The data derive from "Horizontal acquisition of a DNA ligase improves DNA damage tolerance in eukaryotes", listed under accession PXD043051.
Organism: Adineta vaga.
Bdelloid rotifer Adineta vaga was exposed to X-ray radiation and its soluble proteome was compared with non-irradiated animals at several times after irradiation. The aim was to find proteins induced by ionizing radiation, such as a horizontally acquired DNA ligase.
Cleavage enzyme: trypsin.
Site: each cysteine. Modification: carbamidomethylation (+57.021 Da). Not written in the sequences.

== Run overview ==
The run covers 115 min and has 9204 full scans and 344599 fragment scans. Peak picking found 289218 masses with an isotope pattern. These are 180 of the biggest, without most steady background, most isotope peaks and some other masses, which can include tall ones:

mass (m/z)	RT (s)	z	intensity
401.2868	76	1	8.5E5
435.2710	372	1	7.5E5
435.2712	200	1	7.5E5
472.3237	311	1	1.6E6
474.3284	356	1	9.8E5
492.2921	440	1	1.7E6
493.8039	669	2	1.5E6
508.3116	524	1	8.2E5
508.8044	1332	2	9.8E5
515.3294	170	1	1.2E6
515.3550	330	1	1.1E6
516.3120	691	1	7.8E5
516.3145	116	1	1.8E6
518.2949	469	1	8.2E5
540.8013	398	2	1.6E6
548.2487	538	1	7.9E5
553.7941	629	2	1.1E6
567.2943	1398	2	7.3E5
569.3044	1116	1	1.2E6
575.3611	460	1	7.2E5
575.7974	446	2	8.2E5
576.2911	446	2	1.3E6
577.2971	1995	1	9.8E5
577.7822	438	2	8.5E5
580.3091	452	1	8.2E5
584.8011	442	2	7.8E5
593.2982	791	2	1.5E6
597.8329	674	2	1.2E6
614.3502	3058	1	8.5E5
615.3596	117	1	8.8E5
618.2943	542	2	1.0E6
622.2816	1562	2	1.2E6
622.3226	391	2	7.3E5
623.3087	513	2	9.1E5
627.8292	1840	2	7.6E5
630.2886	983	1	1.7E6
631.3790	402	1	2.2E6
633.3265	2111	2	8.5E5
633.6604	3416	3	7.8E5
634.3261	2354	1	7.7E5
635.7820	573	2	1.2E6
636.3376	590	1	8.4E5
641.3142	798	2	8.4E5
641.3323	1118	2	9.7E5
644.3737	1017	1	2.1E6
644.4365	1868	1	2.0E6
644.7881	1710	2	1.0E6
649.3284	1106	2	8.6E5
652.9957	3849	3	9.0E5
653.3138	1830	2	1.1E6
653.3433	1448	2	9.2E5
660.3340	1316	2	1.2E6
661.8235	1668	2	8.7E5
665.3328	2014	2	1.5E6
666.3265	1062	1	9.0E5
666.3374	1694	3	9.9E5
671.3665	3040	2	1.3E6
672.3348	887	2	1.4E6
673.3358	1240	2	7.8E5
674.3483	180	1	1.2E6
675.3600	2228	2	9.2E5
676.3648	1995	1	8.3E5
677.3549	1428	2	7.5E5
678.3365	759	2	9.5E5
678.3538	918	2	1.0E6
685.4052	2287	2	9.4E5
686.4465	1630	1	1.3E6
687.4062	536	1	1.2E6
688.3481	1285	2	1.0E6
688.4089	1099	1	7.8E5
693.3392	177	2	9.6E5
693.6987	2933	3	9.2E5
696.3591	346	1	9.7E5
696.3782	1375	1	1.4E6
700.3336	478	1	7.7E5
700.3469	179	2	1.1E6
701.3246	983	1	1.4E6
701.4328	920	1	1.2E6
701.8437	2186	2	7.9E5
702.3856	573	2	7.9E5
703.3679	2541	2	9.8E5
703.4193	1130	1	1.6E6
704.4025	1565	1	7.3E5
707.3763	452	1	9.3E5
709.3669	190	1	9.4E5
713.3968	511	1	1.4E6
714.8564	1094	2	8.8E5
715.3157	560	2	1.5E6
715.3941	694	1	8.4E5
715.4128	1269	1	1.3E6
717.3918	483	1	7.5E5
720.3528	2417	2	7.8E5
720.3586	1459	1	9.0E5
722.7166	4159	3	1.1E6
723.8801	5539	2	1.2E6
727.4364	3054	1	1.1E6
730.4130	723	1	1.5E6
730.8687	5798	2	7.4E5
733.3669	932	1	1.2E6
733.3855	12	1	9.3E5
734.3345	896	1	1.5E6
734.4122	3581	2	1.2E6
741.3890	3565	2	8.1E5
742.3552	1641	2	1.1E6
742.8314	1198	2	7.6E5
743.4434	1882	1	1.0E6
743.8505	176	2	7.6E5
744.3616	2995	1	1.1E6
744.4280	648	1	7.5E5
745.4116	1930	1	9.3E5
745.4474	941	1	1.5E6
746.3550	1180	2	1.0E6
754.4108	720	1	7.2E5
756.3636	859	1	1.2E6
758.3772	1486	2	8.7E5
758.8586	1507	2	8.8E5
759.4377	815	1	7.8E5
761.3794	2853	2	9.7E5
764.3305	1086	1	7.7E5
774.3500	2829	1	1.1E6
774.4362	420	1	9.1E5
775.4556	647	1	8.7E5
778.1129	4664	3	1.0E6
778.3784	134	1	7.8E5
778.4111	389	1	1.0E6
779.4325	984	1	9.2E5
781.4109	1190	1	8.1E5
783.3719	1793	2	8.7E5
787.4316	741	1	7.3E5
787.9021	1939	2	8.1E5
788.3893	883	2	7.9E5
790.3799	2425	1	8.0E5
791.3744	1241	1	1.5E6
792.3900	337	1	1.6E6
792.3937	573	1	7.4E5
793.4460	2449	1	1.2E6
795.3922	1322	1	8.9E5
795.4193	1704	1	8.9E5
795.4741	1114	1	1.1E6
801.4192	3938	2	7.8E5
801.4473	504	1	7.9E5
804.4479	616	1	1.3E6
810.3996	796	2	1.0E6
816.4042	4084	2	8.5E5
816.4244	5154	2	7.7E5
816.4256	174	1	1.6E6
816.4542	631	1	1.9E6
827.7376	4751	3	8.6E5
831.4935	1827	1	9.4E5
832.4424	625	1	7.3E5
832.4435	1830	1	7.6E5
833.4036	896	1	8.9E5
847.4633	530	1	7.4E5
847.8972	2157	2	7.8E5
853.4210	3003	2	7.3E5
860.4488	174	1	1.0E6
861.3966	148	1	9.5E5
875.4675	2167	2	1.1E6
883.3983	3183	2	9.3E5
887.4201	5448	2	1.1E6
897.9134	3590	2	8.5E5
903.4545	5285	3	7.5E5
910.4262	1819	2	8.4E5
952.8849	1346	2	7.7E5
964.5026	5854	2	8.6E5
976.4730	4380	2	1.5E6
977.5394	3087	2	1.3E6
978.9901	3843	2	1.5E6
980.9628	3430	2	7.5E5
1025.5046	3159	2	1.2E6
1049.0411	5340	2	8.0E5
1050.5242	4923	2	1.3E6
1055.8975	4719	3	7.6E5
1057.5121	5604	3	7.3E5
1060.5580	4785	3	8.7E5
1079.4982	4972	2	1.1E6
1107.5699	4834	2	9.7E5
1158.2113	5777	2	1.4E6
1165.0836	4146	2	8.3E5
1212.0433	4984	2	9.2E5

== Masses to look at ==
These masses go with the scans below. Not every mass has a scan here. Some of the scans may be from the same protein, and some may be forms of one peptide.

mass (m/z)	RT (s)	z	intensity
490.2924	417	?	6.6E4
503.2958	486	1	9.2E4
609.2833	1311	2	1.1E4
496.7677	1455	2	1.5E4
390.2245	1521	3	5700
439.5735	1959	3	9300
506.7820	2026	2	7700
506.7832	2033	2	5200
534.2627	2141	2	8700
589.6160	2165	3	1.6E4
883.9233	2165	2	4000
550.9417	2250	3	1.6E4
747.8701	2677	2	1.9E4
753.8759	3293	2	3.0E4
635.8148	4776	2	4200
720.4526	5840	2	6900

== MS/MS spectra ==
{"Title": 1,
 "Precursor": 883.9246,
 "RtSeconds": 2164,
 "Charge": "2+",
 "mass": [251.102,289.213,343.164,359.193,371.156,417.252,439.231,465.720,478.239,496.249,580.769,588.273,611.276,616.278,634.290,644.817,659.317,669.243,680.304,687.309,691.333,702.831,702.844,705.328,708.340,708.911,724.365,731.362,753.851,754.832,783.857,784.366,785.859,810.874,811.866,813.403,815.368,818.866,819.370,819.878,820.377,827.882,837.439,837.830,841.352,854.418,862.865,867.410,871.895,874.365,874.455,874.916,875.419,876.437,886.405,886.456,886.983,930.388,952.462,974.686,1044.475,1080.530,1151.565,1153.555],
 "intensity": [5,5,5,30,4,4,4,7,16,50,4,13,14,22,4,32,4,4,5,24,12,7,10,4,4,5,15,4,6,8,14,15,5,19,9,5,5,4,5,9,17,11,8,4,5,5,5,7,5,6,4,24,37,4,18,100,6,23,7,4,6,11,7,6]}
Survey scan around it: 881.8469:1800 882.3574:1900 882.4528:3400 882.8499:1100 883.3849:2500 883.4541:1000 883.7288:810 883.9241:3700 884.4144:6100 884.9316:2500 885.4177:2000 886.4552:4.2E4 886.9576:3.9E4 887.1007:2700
Annotation: y3 +PDK (359.193), y4 +H (496.249), y5 +D (611.276), y6 +I (724.365), y7 +I (837.439), y8 +D (952.462), y9 +Q (1080.530), y10 +A (1151.565), y11 2+ +H (644.817), y13 2+ +YD (783.857), b5 (616.278), b6 +A (687.309), b7 +Q (815.368), b8 +D (930.388), b14 2+ (810.874), y4-H2O (478.239), y14-NH3 2+ (818.866), a5 (588.273), a6 (659.317), prec-H2O 2+ (874.916), prec-NH3 2+ (875.419), int SY (251.102), y13 2+ iso1 (784.366), y14-NH3 2+ iso1 (819.370), y14-NH3 2+ iso2 (819.878), y14-NH3 2+ iso3 (820.377)
Best candidate: LSYDHAQDIIDHPDK
Estimated confidence: 99%
Alternative assignments: nothing close
Source protein: RNB domain-containing protein (IZO911_LOCUS33238, A0A818YZ83, Adineta steineri)

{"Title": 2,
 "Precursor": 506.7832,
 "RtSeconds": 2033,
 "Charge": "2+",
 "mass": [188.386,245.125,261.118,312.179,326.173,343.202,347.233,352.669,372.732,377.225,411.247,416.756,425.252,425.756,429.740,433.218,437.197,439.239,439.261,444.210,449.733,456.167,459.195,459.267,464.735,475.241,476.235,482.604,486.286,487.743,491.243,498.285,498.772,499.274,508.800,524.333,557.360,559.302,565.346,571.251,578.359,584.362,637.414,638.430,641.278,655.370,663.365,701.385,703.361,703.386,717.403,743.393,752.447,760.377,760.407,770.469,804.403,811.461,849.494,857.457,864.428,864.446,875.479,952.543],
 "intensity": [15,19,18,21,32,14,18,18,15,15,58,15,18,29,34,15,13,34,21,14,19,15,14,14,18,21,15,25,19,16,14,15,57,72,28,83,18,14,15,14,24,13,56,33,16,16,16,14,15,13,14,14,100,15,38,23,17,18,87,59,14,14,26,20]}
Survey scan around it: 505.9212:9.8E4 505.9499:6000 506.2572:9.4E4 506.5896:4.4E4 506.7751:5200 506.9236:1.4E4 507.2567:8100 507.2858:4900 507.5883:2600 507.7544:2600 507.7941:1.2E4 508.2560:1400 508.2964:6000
Annotation: y2 +HR (312.179), y3 +V (411.247), y4 +L (524.333), y5 +I (637.414), y6 +D (752.447), y7 +P (849.494), y7 2+ (425.252), b6 (701.385), int PDI (326.173)
Best candidate: YPDILVHR
Estimated confidence: 99%
Alternative assignments: nothing close
Source protein: RNB domain-containing protein (IZO911_LOCUS33238, A0A818YZ83, Adineta steineri)

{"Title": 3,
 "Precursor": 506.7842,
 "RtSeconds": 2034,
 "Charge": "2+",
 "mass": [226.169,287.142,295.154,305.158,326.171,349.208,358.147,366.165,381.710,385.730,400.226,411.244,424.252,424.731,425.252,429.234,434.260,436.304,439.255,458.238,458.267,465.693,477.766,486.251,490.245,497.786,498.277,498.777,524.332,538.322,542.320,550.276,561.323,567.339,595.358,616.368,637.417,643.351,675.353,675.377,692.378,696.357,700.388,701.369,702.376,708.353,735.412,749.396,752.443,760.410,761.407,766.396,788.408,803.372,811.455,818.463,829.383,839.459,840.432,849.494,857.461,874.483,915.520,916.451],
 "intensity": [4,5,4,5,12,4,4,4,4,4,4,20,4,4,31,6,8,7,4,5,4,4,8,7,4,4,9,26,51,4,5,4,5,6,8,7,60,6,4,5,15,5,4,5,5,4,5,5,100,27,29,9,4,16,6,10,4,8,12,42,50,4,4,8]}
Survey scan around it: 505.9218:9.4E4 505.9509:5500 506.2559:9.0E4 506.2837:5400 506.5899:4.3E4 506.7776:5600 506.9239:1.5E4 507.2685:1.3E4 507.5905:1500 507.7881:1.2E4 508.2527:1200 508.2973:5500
Same precursor as scan 2 and at about the same time. Shared peaks include that scan's y3, y4, y5, y6, y7 and y7 2+.
Annotation: y3 +VHR (411.244), y4 +L (524.332), y5 +I (637.417), y6 +D (752.443), y7 +P (849.494), y7 2+ (425.252), y2-NH3 (295.154), y6-NH3 (735.412), int PDI (326.171), int PDIL (439.255), int PDILV (538.322)
Best candidate: YPDILVHR
Estimated confidence: 99%
Alternative assignments: nothing close
Source protein: RNB domain-containing protein (IZO911_LOCUS33238, A0A818YZ83, Adineta steineri)

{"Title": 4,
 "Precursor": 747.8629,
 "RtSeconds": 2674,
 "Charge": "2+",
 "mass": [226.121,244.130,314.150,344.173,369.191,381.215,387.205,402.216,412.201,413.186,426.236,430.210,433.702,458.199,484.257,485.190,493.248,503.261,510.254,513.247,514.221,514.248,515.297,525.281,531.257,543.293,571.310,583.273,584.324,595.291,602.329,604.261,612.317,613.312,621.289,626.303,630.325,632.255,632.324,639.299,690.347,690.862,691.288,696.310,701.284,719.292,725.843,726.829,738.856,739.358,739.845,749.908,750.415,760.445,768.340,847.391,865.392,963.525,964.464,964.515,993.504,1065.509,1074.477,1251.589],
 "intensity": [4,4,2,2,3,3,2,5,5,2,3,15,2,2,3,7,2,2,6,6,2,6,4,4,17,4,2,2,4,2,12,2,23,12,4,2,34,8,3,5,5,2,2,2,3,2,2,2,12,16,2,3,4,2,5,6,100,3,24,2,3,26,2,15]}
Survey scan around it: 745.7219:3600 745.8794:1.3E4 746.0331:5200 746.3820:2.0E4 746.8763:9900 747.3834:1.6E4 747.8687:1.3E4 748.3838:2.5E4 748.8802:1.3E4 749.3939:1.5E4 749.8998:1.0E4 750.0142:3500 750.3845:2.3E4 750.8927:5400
Annotation: y3 +FSK (381.215), y4 +E (510.254), y5 +E (639.299), y6 +E (768.340), y7 +P (865.392), y9 +SI (1065.509), y10 +W (1251.589), y10 2+ (626.303), y11 2+ +K (690.347), b2 +DK (244.130), b3 +W (430.210), b5 +SI (630.325), y5-H2O (621.289), y7-H2O (847.391), b2-H2O (226.121), b3-H2O (412.201), b3-NH3 (413.186), b5-H2O (612.317), a3 (402.216), a5 (602.329), prec-H2O 2+ (738.856), int WSI-H2O (369.191), int WSI (387.205), int WSIP (484.257), int PEEE (485.190), int KWSI (515.297), int PEEEF (632.255), int PEEEFS (719.292), prec-H2O 2+ iso1 (739.358)
Best candidate: DKWSIPEEEFSK
Estimated confidence: 95%
Alternative assignments: nothing close
Source protein: RNB domain-containing protein (IZO911_LOCUS33238, A0A818YZ83, Adineta steineri)

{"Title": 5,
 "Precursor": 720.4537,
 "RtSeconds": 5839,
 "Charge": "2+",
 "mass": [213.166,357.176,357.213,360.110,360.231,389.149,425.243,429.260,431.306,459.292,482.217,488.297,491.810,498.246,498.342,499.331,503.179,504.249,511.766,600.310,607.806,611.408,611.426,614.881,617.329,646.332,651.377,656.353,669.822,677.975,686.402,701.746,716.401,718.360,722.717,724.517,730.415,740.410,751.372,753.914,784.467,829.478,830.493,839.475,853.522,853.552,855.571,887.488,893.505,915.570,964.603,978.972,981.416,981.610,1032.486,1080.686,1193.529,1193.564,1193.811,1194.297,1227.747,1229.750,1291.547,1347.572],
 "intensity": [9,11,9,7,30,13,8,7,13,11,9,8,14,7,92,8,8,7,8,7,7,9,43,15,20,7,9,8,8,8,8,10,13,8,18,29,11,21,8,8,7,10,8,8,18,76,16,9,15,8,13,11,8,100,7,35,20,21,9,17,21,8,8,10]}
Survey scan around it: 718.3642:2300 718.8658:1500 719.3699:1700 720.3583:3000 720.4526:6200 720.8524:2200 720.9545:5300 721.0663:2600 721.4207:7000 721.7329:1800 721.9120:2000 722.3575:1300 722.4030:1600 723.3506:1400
Annotation: y4 (498.342), y5 +L (611.426), y6 +L (724.517), y7 +E (853.552), y8 +Q (981.610), y9 +V (1080.686), y10 +F (1227.747), b3 +VLF (360.231), b4 +V (459.292), b6 +QE (716.401), b7 +L (829.478), a4 (431.306), int VQE (357.176), int FVQE (504.249)
Best candidate: VLFVQELLPLLR
Estimated confidence: 99%
Alternative assignments: nothing close
Source protein: NAD(P)(+)--arginine ADP-ribosyltransferase (JYZ213_LOCUS2085, A0A813P2E5, Adineta steineri)

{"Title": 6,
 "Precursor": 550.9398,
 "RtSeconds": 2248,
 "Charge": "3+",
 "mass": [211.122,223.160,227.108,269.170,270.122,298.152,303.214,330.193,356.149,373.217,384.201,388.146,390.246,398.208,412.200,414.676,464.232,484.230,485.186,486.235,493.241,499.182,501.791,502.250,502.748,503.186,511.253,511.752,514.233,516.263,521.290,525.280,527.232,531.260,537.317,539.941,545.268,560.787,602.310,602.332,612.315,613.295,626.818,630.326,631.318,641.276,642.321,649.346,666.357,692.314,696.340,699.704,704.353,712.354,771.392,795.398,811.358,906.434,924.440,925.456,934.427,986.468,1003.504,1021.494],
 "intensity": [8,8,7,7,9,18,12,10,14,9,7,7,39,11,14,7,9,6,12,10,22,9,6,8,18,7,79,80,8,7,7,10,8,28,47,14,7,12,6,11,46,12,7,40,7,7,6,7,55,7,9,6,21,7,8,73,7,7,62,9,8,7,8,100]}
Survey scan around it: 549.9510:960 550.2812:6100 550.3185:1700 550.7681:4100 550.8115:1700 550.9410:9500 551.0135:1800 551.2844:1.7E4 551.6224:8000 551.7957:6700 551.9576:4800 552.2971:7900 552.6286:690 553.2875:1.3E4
Against scan 4, the neutral mass is about 156.09 Da heavier. The peaks in common include that scan's b5. Shifted by that mass, divided by the ion's charge: scan 4's y5 to 795.398 (y6 here), y6 to 924.440 (y7 here), y7 to 1021.494 (y8 here), y10 2+ to 704.353 (y11 2+ here).
Annotation: y2 +KR (303.214), y3 +S (390.246), y4 +F (537.317), y5 +E (666.357), y6 +E (795.398), y6 2+ (398.208), y7 +E (924.440), y8 +P (1021.494), y8 2+ (511.253), y11 2+ +WSI (704.353), b5 (630.326), b8 2+ +PEE (493.241), y3-NH3 (373.217), y7-H2O (906.434), y8-H2O (1003.504), y8-H2O 2+ (502.250), y8-NH3 2+ (502.748), y10-H2O 2+ (602.310), b3-H2O (412.200), b5-H2O (612.315), b5-NH3 (613.295), b8-H2O 2+ (484.230), a5 (602.332), prec-NH3 3+ (545.268), int PEEE (485.186), y8 2+ iso1 (511.752)
Best candidate: DKWSIPEEEFSKR
Estimated confidence: 99%
Alternative assignments: nothing close
Source protein: RNB domain-containing protein (IZO911_LOCUS33238, A0A818YZ83, Adineta steineri)

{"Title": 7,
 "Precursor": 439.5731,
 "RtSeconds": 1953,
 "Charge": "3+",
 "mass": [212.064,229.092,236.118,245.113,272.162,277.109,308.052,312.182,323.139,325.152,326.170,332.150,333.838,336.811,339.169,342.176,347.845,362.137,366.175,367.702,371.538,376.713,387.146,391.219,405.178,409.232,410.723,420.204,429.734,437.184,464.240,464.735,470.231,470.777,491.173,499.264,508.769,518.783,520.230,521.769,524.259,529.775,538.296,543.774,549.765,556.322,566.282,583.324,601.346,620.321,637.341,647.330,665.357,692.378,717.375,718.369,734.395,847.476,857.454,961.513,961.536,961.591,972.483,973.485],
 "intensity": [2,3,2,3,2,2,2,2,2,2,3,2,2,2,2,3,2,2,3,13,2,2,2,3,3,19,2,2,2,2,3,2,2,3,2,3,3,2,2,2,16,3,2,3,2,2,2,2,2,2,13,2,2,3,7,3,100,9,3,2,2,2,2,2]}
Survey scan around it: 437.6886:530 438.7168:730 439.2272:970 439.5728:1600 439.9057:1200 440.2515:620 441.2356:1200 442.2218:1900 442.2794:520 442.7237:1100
Annotation: y3 +HPR (409.232), y4 +D (524.259), y5 +L (637.341), y6 +P (734.395), y6 2+ (367.702), y7 +L (847.476), y8 +N (961.513), y9 2+ +N (538.296), b5 (470.231), b6 +L (583.324), y3-H2O (391.219), y5-NH3 (620.321), y6-NH3 (717.375), y9-NH3 2+ (529.775), b4-NH3 (339.169), b6-NH3 (566.282), int NN (229.092), int PLD (326.170), int INN (342.176), int LDH (366.175)
Best candidate: AGINNLPLDHPR
Estimated confidence: 99%
Alternative assignments: nothing close
Source protein: a variant or close relative of RNB domain-containing protein (IZO911_LOCUS33238, A0A818YZ83, Adineta steineri)

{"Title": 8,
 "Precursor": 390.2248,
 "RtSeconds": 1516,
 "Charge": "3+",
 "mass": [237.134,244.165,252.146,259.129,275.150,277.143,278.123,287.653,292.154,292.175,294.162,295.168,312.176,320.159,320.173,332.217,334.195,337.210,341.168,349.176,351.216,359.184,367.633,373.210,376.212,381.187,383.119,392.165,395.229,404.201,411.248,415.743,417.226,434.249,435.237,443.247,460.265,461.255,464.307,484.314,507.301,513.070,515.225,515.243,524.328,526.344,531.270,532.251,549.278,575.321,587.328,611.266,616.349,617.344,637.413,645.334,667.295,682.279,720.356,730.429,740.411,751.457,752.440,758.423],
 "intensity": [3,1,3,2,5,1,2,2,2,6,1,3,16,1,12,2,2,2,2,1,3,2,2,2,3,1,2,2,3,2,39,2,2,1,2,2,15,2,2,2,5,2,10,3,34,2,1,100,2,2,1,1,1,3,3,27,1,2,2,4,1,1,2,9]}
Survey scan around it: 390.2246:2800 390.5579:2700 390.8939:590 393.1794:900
Against scan 3, the neutral mass is about 156.10 Da heavier. The peaks in common include scan 3's y3, y4, y5 and y6.
Annotation: y2 +HR (312.176), y3 +V (411.248), y4 +L (524.328), y5 +I (637.413), y6 +D (752.440), b2 +RY (320.173), b3 +P (417.226), b4 +D (532.251), b5 +I (645.334), b6 +L (758.423), y4-NH3 (507.301), b4-NH3 (515.225), b6-H2O (740.411), a2 (292.175), a5 (617.344), a6 (730.429), int VH (237.134)
Best candidate: RYPDILVHR
Estimated confidence: 99%
Alternative assignments: nothing close
Source protein: RNB domain-containing protein (IZO911_LOCUS33238, A0A818YZ83, Adineta steineri)

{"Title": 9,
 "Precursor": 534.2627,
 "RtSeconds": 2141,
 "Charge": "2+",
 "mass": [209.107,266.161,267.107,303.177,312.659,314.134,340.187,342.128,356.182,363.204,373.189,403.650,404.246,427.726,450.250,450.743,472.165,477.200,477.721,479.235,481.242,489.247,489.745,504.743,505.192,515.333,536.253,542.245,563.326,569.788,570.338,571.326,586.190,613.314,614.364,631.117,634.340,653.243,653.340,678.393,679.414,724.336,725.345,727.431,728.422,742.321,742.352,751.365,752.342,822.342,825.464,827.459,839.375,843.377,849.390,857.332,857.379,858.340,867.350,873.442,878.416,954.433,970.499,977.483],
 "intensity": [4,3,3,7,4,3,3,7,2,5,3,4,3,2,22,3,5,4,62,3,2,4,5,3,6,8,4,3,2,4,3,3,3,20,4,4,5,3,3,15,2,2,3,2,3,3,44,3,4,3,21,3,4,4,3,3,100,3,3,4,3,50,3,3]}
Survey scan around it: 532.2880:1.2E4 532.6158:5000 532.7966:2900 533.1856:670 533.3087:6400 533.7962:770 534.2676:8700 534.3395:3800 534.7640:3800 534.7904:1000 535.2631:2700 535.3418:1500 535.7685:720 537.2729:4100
Annotation: y2 +QR (303.177), y3 +F (450.250), y4 +Y (613.314), y5 +E (742.352), y6 +D (857.379), y7 +P (954.433), y7 2+ (477.721), y5-H2O (724.336), y6-H2O (839.375), int PDE (342.128), int PDEY (505.192)
Best candidate: IPDEYFQR
Estimated confidence: 95%
Alternative assignments: nothing close
Source protein: RNB domain-containing protein (IZO911_LOCUS33238, A0A818YZ83, Adineta steineri)

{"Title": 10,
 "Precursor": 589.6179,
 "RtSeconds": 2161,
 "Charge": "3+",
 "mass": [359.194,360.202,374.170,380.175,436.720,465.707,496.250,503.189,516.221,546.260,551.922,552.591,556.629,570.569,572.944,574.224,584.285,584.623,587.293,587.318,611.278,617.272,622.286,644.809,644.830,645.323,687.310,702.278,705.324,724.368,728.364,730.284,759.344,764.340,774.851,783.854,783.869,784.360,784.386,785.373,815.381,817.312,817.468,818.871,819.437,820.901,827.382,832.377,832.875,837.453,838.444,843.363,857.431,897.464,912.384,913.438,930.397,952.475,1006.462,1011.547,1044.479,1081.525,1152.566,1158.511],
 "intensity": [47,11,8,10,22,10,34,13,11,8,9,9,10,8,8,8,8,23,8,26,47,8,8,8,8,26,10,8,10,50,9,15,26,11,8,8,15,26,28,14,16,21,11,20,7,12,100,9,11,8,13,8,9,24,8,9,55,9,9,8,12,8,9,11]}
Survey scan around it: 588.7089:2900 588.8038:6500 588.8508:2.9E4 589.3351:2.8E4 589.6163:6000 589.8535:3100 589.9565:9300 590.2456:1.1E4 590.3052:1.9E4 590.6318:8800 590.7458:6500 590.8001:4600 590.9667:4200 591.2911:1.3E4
The same neutral mass as scan 1, at another charge and at about the same time. The peaks in common include scan 1's y3, y4, y5, y6, y7, y8, y11 2+ and y13 2+.
Annotation: y3 +PDK (359.194), y4 +H (496.250), y5 +D (611.278), y6 +I (724.368), y7 +I (837.453), y8 +D (952.475), y11 2+ +HAQ (644.809), y13 2+ +YD (783.869), y14 2+ +S (827.382), y14 3+ (551.922), b6 (687.310), b7 +Q (815.381), b8 +D (930.397), b8 2+ (465.707), y7-H2O (819.437), y13-H2O 2+ (774.851), y14-NH3 2+ (818.871), b8-H2O (912.384), int SYDH (503.189)
Best candidate: LSYDHAQDIIDHPDK
Estimated confidence: 99%
Alternative assignments: nothing close
Source protein: RNB domain-containing protein (IZO911_LOCUS33238, A0A818YZ83, Adineta steineri)

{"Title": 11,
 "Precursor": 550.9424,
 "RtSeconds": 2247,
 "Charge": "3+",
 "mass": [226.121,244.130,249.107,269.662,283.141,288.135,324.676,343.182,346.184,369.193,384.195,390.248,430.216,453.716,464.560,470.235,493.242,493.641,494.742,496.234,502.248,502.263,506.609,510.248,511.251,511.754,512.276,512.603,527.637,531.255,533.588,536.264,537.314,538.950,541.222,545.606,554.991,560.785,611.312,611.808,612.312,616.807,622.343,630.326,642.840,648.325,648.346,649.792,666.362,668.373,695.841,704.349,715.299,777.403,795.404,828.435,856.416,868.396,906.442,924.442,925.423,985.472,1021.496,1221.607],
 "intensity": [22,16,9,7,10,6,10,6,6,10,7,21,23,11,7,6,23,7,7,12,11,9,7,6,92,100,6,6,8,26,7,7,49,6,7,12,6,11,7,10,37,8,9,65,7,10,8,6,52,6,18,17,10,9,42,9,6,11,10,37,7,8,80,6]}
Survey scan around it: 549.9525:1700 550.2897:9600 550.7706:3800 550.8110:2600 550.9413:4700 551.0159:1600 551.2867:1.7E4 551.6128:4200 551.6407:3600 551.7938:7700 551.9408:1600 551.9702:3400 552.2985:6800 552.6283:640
Same precursor as scan 6 and at about the same time. Recurring here: scan 6's y3, y4, y5, y6, y7, y8, y8 2+ and y11 2+.
Annotation: y3 +SKR (390.248), y4 +F (537.314), y5 +E (666.362), y6 +E (795.404), y7 +E (924.442), y8 +P (1021.496), y8 2+ (511.251), y10 +SI (1221.607), y10 2+ (611.312), y11 2+ +W (704.349), y12 3+ +K (512.603), b2 +DK (244.130), b3 +W (430.216), b5 +SI (630.326), b7 +PE (856.416), b8 +E (985.472), b8 2+ (493.242), y5-H2O (648.346), y5-H2O 2+ (324.676), y6-H2O (777.403), y7-H2O (906.442), y7-H2O 2+ (453.716), y8-H2O 2+ (502.248), y11-NH3 2+ (695.841), b2-H2O (226.121), b5-H2O (612.312), y8 2+ iso1 (511.754), y10 2+ iso1 (611.808)
Best candidate: DKWSIPEEEFSKR
Estimated confidence: 99%
Alternative assignments: nothing close
Source protein: RNB domain-containing protein (IZO911_LOCUS33238, A0A818YZ83, Adineta steineri)

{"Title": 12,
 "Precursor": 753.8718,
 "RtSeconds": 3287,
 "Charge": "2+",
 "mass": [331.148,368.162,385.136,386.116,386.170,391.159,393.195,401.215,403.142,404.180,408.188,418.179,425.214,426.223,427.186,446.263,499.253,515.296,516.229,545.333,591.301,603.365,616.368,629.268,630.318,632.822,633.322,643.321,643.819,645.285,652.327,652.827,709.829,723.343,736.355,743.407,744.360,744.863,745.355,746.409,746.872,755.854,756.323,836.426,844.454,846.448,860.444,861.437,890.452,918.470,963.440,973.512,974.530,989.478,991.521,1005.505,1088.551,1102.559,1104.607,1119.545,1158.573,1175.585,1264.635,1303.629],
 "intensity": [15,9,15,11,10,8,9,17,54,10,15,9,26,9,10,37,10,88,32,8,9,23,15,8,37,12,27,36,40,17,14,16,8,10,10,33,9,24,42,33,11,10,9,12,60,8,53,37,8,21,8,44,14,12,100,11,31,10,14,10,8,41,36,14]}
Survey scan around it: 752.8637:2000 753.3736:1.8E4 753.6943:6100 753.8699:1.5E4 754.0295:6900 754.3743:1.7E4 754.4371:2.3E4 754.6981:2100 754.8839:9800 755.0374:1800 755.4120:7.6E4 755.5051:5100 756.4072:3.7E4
Annotation: y5 (515.296), y6 +D (630.318), y7 +I (743.407), y8 +T (844.454), y9 +F (991.521), y10 +I (1104.607), y11 +C (1264.635), y11 2+ (632.822), b3 +NQC (403.142), b4 +I (516.229), y4-NH3 (401.215), y9-H2O (973.512), b3-H2O (385.136), b3-NH3 (386.116), b5-H2O (645.285), prec-H2O 2+ (744.863), prec-NH3 2+ (745.355)
Best candidate: NQCIFTIDPATAR
Estimated confidence: 99%
Alternative assignments: nothing close
Source protein: RNB domain-containing protein (IZO911_LOCUS33238, A0A818YZ83, Adineta steineri)

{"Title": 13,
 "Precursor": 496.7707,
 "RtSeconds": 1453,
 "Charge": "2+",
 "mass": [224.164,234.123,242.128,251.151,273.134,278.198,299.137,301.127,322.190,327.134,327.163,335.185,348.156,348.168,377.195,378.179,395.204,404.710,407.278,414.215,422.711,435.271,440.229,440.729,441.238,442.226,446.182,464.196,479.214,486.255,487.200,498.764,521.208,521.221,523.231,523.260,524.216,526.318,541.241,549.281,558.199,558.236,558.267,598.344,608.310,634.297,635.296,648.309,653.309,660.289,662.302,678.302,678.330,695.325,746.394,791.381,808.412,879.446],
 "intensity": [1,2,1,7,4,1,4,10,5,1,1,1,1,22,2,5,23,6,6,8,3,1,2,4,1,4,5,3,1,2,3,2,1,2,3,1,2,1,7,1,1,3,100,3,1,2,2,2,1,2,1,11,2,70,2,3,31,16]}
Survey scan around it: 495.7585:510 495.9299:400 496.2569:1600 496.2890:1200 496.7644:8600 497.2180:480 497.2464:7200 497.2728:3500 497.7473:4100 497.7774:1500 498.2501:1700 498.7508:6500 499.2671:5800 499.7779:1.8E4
Annotation: y3 +YGR (395.204), y4 +Y (558.267), y5 +H (695.325), y5 2+ (348.168), y6 +L (808.412), y6 2+ (404.710), y7 +A (879.446), y7 2+ (440.229), b4 (435.271), b5 +Y (598.344), y3-H2O (377.195), y3-NH3 (378.179), y4-NH3 (541.241), y5-NH3 (678.302), y6-NH3 (791.381), a4 (407.278), int LH (251.151), int YY-CO (299.137), int ALH (322.190), int YY (327.134), int LHY (414.215), int HYY (464.196)
Best candidate: LALHYYGR
Estimated confidence: 99%
Alternative assignments: nothing close
Source protein: NAD(P)(+)--arginine ADP-ribosyltransferase (JYZ213_LOCUS2085, A0A813P2E5, Adineta steineri)

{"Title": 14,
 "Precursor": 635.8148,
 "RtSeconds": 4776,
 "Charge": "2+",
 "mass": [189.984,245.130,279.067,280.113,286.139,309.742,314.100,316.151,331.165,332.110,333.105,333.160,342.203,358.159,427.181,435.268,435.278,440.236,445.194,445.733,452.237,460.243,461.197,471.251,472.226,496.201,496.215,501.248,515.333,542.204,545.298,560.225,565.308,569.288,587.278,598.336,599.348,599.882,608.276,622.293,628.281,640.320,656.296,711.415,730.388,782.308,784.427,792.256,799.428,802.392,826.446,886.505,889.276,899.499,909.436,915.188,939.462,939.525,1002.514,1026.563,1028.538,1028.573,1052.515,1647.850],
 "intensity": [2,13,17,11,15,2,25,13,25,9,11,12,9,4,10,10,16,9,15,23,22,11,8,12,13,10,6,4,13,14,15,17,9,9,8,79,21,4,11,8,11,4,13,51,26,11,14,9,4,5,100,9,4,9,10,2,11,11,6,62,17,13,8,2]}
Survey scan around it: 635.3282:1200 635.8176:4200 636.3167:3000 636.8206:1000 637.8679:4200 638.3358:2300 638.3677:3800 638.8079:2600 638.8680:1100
Annotation: y3 +LFR (435.268), y4 +Y (598.336), y5 +I (711.415), y6 +D (826.446), y7 +L (939.525), y8 +S (1026.563), b3 +DES (332.110), b4 +L (445.194), b5 +D (560.225), b3-H2O (314.100), b4-H2O (427.181), b5-H2O (542.204), int SLD (316.151), int LDI (342.203)
Best candidate: DESLDIYLFR
Estimated confidence: 90%
Alternative assignments: nothing close
Source protein: RNB domain-containing protein (IZO911_LOCUS33238, A0A818YZ83, Adineta steineri)

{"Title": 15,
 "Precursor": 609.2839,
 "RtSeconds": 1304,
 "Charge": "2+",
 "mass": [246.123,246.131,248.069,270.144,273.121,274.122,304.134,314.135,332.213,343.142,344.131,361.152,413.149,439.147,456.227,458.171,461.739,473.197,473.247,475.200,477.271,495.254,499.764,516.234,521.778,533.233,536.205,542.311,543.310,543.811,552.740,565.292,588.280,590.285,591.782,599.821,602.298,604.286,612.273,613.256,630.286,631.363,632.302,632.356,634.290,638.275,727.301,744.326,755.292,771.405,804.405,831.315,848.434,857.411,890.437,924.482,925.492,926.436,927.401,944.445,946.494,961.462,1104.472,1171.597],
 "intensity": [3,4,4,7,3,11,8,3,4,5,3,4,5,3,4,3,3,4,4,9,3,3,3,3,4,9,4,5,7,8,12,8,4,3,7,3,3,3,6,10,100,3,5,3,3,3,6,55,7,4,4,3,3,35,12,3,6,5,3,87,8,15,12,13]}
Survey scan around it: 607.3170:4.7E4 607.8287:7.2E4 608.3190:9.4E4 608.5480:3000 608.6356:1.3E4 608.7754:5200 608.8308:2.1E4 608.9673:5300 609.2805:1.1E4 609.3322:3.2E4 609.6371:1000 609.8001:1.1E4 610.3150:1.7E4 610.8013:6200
Annotation: y4 (533.233), y5 +P (630.286), y6 +N (744.326), y7 +L (857.411), y8 +S (944.445), y9 +C (1104.472), y9 2+ (552.740), b2 +LC (274.122), b3 +S (361.152), b5 +LN (588.280), y2-NH3 (273.121), y5-H2O (612.273), y5-NH3 (613.256), y6-NH3 (727.301), y8-H2O (926.436), b3-H2O (343.142), b4-H2O (456.227), int CS (248.069), int CSLN (475.200)
Best candidate: LCSLNPNEDR
Estimated confidence: 99%
Alternative assignments: nothing close
Source protein: RNB domain-containing protein (IZO911_LOCUS33238, A0A818YZ83, Adineta steineri)

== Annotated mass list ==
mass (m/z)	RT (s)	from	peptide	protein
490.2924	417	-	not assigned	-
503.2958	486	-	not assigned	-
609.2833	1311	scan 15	LCSLNPNEDR	RNB domain-containing protein (A0A818YZ83)
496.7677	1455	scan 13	LALHYYGR	NAD(P)(+)--arginine ADP-ribosyltransferase (A0A813P2E5)
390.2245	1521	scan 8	RYPDILVHR	RNB domain-containing protein (A0A818YZ83)
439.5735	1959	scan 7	AGINNLPLDHPR	a variant or close relative of RNB domain-containing protein (A0A818YZ83)
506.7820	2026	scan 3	YPDILVHR	RNB domain-containing protein (A0A818YZ83)
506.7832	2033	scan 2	YPDILVHR	RNB domain-containing protein (A0A818YZ83)
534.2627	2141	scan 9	IPDEYFQR	RNB domain-containing protein (A0A818YZ83)
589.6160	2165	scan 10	LSYDHAQDIIDHPDK	RNB domain-containing protein (A0A818YZ83)
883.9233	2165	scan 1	LSYDHAQDIIDHPDK	RNB domain-containing protein (A0A818YZ83)
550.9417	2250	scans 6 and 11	DKWSIPEEEFSKR	RNB domain-containing protein (A0A818YZ83)
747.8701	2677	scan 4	DKWSIPEEEFSK	RNB domain-containing protein (A0A818YZ83)
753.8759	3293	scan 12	NQCIFTIDPATAR	RNB domain-containing protein (A0A818YZ83)
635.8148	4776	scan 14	DESLDIYLFR	RNB domain-containing protein (A0A818YZ83)
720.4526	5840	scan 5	VLFVQELLPLLR	NAD(P)(+)--arginine ADP-ribosyltransferase (A0A813P2E5)

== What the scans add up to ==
- Scans 1, 2, 3, 4, 6, 7, 8, 9, 10, 11, 12, 14 and 15: 10 peptides of RNB domain-containing protein (IZO911_LOCUS33238, A0A818YZ83, Adineta steineri) or of its close relatives.
- Scans 5 and 13: 2 peptides of NAD(P)(+)--arginine ADP-ribosyltransferase (JYZ213_LOCUS2085, A0A813P2E5, Adineta steineri). These scans cover residues 1502-1521 of its 1683 residues.